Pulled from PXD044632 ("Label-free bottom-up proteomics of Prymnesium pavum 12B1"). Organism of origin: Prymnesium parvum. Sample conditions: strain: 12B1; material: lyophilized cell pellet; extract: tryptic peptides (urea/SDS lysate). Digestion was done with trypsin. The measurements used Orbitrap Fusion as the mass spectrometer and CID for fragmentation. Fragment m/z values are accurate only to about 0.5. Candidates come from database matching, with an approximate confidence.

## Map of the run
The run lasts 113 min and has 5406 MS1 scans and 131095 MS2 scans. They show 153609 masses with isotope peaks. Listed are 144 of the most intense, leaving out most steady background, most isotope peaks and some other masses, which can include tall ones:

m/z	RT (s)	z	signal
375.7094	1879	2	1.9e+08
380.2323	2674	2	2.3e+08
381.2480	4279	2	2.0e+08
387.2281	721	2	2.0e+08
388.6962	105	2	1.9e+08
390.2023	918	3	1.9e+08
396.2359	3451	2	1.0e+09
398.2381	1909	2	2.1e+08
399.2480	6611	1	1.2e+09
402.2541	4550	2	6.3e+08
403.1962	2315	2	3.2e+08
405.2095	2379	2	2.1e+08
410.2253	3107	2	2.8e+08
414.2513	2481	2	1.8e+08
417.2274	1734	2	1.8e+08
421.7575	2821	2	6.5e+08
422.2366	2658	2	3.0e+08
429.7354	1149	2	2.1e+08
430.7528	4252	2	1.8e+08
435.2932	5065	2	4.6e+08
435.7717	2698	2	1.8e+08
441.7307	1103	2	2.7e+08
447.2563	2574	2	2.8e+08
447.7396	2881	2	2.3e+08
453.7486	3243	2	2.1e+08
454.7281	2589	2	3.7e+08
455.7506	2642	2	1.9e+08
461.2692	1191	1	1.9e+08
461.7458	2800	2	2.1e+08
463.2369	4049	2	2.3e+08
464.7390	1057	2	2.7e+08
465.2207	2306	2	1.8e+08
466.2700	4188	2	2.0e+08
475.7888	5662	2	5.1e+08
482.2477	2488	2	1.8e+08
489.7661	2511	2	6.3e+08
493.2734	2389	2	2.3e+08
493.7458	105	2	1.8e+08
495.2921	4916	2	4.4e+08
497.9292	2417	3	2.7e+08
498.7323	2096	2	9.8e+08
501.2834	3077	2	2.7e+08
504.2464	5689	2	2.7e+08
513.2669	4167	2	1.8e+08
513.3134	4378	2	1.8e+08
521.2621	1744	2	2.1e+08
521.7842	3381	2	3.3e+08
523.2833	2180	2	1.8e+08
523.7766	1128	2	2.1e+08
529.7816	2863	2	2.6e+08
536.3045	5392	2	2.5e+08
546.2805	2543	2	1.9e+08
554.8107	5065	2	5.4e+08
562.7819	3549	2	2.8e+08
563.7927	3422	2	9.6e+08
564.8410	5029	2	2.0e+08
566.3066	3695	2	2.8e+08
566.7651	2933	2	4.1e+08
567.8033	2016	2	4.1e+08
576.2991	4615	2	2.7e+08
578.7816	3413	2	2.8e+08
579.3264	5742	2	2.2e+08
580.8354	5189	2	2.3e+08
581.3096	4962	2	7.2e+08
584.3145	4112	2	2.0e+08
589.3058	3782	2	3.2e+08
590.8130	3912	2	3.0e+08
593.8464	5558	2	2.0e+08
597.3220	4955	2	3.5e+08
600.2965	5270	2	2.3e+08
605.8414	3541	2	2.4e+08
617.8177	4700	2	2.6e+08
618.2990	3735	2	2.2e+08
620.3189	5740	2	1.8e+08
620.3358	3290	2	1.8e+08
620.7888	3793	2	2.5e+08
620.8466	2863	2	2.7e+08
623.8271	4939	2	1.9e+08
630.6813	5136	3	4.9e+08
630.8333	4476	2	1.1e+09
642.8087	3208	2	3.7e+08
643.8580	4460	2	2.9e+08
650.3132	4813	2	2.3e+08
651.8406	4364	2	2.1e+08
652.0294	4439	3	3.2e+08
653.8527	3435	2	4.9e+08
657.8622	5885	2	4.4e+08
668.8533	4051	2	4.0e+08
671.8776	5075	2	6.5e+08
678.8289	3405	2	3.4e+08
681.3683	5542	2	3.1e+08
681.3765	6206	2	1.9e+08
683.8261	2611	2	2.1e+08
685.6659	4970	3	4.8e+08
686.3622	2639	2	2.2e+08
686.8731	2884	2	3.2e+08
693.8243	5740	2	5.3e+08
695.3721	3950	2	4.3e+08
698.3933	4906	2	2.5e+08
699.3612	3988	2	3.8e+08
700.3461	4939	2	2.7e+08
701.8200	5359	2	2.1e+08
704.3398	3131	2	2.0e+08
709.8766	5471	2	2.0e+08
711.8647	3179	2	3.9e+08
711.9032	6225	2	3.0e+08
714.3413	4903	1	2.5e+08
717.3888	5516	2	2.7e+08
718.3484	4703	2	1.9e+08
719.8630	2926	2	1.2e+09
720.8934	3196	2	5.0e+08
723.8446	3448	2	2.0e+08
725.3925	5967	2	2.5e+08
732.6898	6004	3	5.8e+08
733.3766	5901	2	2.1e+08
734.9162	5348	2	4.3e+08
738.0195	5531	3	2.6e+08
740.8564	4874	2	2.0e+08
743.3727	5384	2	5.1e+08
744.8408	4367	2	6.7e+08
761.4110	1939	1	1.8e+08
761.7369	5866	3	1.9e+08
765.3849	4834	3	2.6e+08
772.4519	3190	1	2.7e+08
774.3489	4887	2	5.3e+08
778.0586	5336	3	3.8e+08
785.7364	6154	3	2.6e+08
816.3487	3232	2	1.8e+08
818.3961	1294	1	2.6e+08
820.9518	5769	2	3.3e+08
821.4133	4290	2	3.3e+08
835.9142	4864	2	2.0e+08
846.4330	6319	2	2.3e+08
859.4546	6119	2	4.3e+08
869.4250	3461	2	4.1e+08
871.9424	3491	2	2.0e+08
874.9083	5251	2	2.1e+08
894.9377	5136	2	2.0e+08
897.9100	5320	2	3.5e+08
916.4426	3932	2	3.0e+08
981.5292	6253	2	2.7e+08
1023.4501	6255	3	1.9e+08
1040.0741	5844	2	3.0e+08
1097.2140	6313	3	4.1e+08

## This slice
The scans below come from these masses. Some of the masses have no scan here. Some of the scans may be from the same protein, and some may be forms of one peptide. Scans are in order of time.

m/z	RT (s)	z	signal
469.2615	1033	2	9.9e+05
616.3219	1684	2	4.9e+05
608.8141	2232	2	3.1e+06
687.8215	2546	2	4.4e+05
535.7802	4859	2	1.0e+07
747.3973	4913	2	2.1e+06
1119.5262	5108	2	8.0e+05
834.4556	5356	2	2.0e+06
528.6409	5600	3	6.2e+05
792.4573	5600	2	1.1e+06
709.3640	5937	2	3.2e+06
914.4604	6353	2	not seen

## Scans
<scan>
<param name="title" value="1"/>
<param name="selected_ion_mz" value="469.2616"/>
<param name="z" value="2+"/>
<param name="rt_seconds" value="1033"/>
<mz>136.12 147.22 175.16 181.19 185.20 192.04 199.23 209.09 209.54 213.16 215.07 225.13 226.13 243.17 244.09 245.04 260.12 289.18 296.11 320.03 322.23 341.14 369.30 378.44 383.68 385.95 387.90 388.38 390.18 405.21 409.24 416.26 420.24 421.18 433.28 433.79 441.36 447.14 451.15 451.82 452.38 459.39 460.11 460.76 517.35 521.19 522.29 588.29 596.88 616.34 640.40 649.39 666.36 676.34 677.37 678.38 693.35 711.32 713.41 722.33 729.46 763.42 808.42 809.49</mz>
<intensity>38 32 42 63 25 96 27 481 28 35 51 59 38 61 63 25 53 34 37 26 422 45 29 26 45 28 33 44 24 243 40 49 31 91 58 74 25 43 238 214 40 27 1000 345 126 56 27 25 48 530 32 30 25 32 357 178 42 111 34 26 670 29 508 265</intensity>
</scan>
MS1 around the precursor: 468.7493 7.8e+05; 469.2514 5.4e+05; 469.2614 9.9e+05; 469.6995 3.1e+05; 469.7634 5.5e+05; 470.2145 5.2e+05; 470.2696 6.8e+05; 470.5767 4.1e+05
Best hit: AHIVEVNR
Match probability: 99%
Runners-up: none
Protein: FAD-binding PCMH-type domain-containing protein (AB1Y20_008500, A0AB34ITA4)
Marked peaks:
175.16  y1
181.19  a2
209.09  b2
289.18  y2
322.23  b3
388.38  y3
421.18  b4
460.11  precursor-H2O^2+
517.35  y4
616.34  y5
649.39  b6
729.46  y6
763.42  b7

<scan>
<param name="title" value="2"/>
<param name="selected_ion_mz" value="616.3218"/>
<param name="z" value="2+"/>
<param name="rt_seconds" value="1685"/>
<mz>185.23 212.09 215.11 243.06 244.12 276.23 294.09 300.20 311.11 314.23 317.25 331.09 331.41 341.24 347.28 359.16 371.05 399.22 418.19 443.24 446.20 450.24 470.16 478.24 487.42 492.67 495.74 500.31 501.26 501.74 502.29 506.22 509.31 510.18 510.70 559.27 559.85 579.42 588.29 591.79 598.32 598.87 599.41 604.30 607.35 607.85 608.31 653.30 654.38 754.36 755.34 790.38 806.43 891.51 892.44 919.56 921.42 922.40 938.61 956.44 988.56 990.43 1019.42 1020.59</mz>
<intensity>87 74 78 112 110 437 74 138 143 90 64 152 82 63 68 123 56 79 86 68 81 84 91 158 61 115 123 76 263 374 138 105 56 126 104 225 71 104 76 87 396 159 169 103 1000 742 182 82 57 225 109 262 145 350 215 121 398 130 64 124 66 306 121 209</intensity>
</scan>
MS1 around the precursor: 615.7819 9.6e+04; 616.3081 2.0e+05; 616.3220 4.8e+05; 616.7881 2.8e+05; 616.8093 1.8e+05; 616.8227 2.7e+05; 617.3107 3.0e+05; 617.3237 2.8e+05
Best hit: LVQHTFTETR
Match probability: 99%
Runners-up: none
Protein: FAD-binding PCMH-type domain-containing protein (AB1Y20_008500, A0AB34ITA4)
Marked peaks:
185.23  a2
276.23  y2
341.24  b3
446.20  y7^2+
450.24  a4
478.24  b4
506.22  y4
510.18  y8^2+
559.85  y9^2+
579.42  b5
607.35  precursor-H2O^2+
653.30  y5
754.36  y6
755.34  y6 M+1
891.51  y7
892.44  y7 M+1
938.61  b8-H2O
956.44  b8
1019.42  y8

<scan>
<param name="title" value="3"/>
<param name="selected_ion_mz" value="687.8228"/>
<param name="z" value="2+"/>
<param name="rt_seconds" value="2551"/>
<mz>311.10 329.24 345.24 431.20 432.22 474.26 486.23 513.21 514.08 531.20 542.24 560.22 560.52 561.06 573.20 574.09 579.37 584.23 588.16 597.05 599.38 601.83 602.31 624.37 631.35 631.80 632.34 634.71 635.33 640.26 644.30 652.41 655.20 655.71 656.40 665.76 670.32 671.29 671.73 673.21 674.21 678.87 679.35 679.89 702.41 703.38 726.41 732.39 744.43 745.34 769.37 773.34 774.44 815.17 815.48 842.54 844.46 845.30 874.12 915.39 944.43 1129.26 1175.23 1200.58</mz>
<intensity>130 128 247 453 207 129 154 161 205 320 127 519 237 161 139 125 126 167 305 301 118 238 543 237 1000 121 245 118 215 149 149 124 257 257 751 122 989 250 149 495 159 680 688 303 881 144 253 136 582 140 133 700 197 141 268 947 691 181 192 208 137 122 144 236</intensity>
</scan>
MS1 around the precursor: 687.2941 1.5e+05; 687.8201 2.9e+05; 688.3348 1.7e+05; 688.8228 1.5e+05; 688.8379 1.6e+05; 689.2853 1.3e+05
Best hit: EAQMAAAAAENAAR
Match probability: 99%
Runners-up: none
Protein: Uncharacterized protein (AB1Y20_015246, A0AB34JZK3)
Marked peaks:
311.10  b3-H2O
329.24  b3
431.20  y4
513.21  b5-H2O
514.08  b5-NH3
531.20  b5
542.24  y5-H2O
560.22  y5
584.23  b6-H2O
588.16  y12^2+
602.31  b6
631.35  y6
655.20  b7-H2O
673.21  b7
674.21  b7 M+1
678.87  precursor-H2O^2+
702.41  y7
703.38  y7 M+1
726.41  b8-H2O
744.43  b8
745.34  b8 M+1
773.34  y8
774.44  y8 M+1
815.48  b9
844.46  y9
845.30  y9 M+1
915.39  y10
944.43  b10
1200.58  b13

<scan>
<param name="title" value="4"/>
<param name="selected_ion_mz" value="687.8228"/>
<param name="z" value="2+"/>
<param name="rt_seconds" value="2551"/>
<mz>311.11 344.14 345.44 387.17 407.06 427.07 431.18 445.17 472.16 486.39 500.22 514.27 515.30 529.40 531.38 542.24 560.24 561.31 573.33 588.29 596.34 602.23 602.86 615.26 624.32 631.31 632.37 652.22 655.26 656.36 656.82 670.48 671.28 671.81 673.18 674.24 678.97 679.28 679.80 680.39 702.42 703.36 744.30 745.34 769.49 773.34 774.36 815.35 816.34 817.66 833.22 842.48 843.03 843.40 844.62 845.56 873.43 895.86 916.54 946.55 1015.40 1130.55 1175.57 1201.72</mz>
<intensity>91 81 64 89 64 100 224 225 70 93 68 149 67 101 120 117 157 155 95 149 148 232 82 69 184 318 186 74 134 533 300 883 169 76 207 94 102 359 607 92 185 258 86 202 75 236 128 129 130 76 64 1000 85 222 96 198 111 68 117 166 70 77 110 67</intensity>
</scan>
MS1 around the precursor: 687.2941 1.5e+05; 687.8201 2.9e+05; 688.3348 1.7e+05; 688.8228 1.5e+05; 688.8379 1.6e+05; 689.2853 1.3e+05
The same precursor as scan 3 and at about the same time. The peaks in common include scan 3's b7, b8, b9, y4, y5, y6, y7 and y8.
Best hit: EAQMAAAAAENAAR
Match probability: 90%
Runners-up: none
Protein: Uncharacterized protein (AB1Y20_015246, A0AB34JZK3)
Marked peaks:
311.11  b3-H2O
387.17  y8^2+
431.18  y4
542.24  y5-H2O
560.24  y5
602.23  b6
631.31  y6
655.26  b7-H2O
673.18  b7
674.24  b7 M+1
679.28  precursor-H2O^2+
679.80  precursor-NH3^2+
702.42  y7
744.30  b8
773.34  y8
774.36  y8 M+1
815.35  b9

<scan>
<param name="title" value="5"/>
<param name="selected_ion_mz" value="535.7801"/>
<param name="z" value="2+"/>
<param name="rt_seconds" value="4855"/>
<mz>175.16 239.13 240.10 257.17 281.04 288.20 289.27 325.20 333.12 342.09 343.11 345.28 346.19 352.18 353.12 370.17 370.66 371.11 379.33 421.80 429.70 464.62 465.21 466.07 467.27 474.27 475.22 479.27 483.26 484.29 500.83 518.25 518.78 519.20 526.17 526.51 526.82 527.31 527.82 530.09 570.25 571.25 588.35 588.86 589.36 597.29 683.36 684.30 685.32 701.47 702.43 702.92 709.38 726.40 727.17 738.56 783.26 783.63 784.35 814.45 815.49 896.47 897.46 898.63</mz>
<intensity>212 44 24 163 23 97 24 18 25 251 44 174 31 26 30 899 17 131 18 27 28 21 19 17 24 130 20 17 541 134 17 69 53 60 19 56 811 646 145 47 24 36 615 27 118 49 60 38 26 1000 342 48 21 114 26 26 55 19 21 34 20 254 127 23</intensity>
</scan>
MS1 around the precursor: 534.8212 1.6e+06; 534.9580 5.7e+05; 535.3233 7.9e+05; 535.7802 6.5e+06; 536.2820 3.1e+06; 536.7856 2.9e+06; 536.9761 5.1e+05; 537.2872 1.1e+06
Best hit: QPAAASAEGLR
Match probability: 40%
Runners-up: none
Protein: Glycosyltransferase family 32 protein (AB1Y20_000243, A0AB34K4B1), if the peptide is right
Marked peaks:
175.16  y1
288.20  y2
345.28  y3
352.18  y7^2+
474.27  y4
475.22  y4 M+1
526.82  precursor-H2O^2+
597.29  b7
709.38  b8-NH3
726.40  b8
783.26  b9
896.47  b10
897.46  b10 M+1

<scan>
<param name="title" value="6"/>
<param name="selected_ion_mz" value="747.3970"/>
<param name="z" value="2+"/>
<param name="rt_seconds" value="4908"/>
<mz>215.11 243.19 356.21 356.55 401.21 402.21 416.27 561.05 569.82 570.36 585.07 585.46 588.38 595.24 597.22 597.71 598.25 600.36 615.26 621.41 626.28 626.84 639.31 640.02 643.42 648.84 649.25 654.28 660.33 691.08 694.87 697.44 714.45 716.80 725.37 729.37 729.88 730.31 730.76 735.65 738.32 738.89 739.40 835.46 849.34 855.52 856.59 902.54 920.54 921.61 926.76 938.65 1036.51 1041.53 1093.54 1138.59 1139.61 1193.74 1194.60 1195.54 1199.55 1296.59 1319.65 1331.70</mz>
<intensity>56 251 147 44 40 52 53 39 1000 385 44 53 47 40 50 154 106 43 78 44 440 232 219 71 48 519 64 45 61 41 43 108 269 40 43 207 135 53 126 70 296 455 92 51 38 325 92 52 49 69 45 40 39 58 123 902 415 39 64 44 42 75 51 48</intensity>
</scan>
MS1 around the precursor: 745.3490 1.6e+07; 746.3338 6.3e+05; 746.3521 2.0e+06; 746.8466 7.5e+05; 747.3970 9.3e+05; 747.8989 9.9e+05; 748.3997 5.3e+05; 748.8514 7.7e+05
Best hit: IEIPDAPDQVAAVR
Match probability: 99%
Runners-up: none
Protein: FAD-binding PCMH-type domain-containing protein (AB1Y20_008500, A0AB34ITA4)
Marked peaks:
215.11  a2
243.19  b2
356.21  b3
416.27  y4
569.82  y11^2+
621.41  b6-H2O
626.28  y12^2+
639.31  b6
643.42  y6
738.89  precursor-H2O^2+
855.52  y8
856.59  y8 M+1
1041.53  y10
1138.59  y11
1139.61  y11 M+1
1319.65  b13

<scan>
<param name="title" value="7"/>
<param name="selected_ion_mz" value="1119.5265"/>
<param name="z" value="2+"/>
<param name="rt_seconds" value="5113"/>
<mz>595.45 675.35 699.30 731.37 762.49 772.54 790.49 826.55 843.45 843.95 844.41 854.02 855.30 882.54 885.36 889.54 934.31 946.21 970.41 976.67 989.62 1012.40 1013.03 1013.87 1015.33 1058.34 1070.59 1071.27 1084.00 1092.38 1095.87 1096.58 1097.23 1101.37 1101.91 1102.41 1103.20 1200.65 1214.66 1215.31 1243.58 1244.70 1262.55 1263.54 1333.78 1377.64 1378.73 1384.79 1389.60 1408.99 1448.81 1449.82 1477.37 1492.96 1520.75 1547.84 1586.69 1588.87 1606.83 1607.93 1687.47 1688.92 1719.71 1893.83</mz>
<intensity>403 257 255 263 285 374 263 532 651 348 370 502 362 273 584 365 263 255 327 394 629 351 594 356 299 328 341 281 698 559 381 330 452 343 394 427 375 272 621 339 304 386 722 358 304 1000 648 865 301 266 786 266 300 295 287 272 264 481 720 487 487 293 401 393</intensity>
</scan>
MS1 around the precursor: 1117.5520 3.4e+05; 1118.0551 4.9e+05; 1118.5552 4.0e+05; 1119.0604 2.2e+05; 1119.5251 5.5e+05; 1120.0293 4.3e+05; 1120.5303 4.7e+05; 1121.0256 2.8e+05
Best hit: ASSC[Carbamidomethyl]ILSAADGSELNATQLDSK
Match probability: 90%
Runners-up: none
Protein: C2 domain-containing protein (AB1Y20_021316, A0AB34JJC5)
Marked peaks:
762.49  y7
790.49  b8
843.45  b9-H2O
976.67  b10
989.62  y9
1015.33  b11-H2O
1084.00  y21^2+
1262.55  y12
1263.54  y12 M+1
1377.64  y13
1378.73  y13 M+1
1448.81  y14
1449.82  y14 M+1
1547.84  b16
1606.83  y16
1607.93  y16 M+1
1719.71  y17

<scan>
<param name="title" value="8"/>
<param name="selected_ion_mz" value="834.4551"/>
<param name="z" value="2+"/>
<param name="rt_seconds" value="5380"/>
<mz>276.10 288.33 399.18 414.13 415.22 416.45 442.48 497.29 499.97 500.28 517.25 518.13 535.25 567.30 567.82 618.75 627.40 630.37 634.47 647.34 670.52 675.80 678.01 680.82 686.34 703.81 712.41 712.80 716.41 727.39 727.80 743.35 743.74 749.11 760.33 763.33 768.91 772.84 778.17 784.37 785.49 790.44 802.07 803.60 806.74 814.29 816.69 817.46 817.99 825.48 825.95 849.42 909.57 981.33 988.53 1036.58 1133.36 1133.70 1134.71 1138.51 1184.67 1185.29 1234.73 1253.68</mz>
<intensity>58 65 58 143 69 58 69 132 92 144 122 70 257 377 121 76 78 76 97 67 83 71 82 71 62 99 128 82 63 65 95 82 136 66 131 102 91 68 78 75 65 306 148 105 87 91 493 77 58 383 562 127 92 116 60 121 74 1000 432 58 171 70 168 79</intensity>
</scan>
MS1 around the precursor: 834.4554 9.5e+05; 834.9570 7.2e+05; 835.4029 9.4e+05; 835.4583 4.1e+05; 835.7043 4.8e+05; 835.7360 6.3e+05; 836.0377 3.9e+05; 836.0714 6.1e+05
Best hit: QFGTTPPPDGAVLVLR
Match probability: 99%
Runners-up: none
Protein: C2 domain-containing protein (AB1Y20_021316, A0AB34JJC5)
Marked peaks:
276.10  b2
288.33  y2
500.28  y4
517.25  b5-H2O
535.25  b5
567.30  y11^2+
670.52  y6
712.41  b7-NH3
727.39  y7
825.48  precursor-H2O^2+
981.33  b10-NH3
1036.58  y10
1133.70  y11
1134.71  y11 M+1
1234.73  y12
1253.68  a13

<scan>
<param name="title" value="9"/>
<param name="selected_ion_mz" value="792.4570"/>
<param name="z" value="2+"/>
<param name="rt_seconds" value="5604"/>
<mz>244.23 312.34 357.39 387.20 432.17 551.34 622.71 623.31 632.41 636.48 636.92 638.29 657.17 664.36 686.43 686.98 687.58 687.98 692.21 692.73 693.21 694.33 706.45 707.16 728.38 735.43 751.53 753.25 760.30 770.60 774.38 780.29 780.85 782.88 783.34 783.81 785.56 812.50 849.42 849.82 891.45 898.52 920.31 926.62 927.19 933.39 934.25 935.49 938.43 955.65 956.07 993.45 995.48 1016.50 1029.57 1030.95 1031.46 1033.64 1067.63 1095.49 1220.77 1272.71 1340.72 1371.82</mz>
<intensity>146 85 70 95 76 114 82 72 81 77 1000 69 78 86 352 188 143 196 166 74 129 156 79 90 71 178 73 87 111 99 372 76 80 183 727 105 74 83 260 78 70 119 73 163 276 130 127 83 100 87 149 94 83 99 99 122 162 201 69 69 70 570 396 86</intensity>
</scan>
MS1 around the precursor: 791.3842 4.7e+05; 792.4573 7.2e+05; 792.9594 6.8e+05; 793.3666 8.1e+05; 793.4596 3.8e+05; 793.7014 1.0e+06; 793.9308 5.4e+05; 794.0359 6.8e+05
Best hit: LVVPAALAYGQSGLPK
Match probability: 99%
Runners-up: none
Protein: peptidylprolyl isomerase (AB1Y20_021504, A0AB34JJQ8)
Marked peaks:
244.23  y2
312.34  b3
357.39  y3
551.34  b6
636.48  a7
636.92  y13^2+
664.36  b7
686.43  y7
735.43  b8
783.34  precursor-H2O^2+
849.42  y8
898.52  b9
955.65  b10
1016.50  y10-NH3
1033.64  y10
1272.71  y13
1340.72  b14
1371.82  y14

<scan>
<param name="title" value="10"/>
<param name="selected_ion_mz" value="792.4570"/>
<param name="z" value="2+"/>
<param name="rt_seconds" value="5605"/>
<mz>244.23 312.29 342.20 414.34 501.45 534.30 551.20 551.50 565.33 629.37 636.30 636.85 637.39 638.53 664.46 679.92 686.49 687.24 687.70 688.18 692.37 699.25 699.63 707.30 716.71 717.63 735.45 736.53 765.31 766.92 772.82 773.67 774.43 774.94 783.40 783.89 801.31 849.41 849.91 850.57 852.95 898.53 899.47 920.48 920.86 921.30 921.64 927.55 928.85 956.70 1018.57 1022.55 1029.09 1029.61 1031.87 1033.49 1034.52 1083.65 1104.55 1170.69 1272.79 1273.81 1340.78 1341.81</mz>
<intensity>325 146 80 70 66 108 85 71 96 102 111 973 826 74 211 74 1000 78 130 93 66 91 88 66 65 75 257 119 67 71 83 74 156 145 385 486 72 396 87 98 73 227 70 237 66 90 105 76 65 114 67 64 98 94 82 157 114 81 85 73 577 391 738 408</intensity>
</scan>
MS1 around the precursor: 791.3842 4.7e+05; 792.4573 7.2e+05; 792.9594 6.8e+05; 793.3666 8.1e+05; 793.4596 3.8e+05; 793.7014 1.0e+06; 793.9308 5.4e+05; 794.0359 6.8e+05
The same precursor as scan 9 and at about the same time. The peaks in common include scan 9's b9, b14, y2, y7, y8, y10, y13 and y13^2+.
Best hit: LVVPAALAYGQSGLPK
Match probability: 99%
Runners-up: none
Protein: peptidylprolyl isomerase (AB1Y20_021504, A0AB34JJQ8)
Marked peaks:
244.23  y2
312.29  b3
414.34  y4
501.45  y5
534.30  b6-NH3
551.50  b6
629.37  y6
636.85  y13^2+
664.46  b7
686.49  y7
717.63  b8-H2O
735.45  b8
736.53  b8 M+1
783.89  precursor-H2O^2+
849.41  y8
898.53  b9
899.47  b9 M+1
920.48  y9
927.55  a10
1033.49  y10
1034.52  y10 M+1
1083.65  b11
1104.55  y11
1170.69  b12
1272.79  y13
1273.81  y13 M+1
1340.78  b14
1341.81  b14 M+1

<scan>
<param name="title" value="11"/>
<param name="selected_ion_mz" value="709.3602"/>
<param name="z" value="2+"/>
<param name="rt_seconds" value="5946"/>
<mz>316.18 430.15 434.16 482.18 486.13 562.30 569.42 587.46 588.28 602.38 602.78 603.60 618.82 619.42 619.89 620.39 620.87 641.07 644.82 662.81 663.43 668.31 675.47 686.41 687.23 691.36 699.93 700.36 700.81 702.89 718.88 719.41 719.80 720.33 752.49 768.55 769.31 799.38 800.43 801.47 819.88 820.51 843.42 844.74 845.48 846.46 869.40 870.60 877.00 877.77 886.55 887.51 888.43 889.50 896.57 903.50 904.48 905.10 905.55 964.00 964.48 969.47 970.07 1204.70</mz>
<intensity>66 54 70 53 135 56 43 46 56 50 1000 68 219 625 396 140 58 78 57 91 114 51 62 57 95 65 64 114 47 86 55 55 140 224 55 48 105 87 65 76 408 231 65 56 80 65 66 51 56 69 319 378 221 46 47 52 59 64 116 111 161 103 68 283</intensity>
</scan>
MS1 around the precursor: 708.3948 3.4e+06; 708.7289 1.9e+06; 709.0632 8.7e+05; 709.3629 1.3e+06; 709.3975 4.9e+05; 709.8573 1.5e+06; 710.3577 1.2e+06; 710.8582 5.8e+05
Best hit: no reliable match

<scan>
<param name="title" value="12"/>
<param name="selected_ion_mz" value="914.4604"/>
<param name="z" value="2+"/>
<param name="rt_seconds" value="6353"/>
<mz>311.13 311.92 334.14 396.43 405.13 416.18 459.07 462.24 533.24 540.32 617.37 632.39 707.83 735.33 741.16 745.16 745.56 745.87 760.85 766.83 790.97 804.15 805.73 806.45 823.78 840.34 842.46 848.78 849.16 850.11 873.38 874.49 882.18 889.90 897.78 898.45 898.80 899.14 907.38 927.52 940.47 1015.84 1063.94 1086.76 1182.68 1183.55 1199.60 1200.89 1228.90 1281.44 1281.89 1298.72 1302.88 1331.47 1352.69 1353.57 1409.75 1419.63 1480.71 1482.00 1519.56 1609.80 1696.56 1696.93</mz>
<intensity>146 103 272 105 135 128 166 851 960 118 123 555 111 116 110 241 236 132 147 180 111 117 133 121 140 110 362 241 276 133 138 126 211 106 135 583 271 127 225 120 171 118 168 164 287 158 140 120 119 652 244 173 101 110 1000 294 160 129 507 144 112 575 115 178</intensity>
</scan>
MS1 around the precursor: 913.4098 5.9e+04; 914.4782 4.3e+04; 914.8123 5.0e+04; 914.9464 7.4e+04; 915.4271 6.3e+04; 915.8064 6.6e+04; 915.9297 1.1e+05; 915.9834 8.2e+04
Best hit: unidentified

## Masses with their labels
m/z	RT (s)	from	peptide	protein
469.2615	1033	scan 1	AHIVEVNR	FAD-binding PCMH-type domain-containing protein (A0AB34ITA4)
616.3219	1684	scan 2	LVQHTFTETR	FAD-binding PCMH-type domain-containing protein (A0AB34ITA4)
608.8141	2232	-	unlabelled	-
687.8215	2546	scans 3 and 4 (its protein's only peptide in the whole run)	EAQMAAAAAENAAR	Uncharacterized protein (A0AB34JZK3) (rests on one peptide)
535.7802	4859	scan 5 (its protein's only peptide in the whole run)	QPAAASAEGLR (only a guess)	Glycosyltransferase family 32 protein (A0AB34K4B1), if the peptide is right (rests on one peptide)
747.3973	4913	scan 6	IEIPDAPDQVAAVR	FAD-binding PCMH-type domain-containing protein (A0AB34ITA4)
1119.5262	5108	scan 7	ASSC[Carbamidomethyl]ILSAADGSELNATQLDSK	C2 domain-containing protein (A0AB34JJC5)
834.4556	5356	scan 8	QFGTTPPPDGAVLVLR	C2 domain-containing protein (A0AB34JJC5)
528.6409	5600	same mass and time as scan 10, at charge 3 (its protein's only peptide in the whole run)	LVVPAALAYGQSGLPK	peptidylprolyl isomerase (A0AB34JJQ8) (rests on one peptide)
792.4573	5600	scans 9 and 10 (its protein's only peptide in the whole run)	LVVPAALAYGQSGLPK	peptidylprolyl isomerase (A0AB34JJQ8) (rests on one peptide)
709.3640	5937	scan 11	unlabelled	-
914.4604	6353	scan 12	unlabelled	-

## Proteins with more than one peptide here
- Scans 1, 2 and 6: 3 peptides of FAD-binding PCMH-type domain-containing protein (AB1Y20_008500, A0AB34ITA4). These scans cover residues 223-232, 323-330 and 472-485 of its 530 residues.
- Scans 7 and 8: 2 peptides of C2 domain-containing protein (AB1Y20_021316, A0AB34JJC5). These scans cover residues 92-107 and 361-382 of its 417 residues.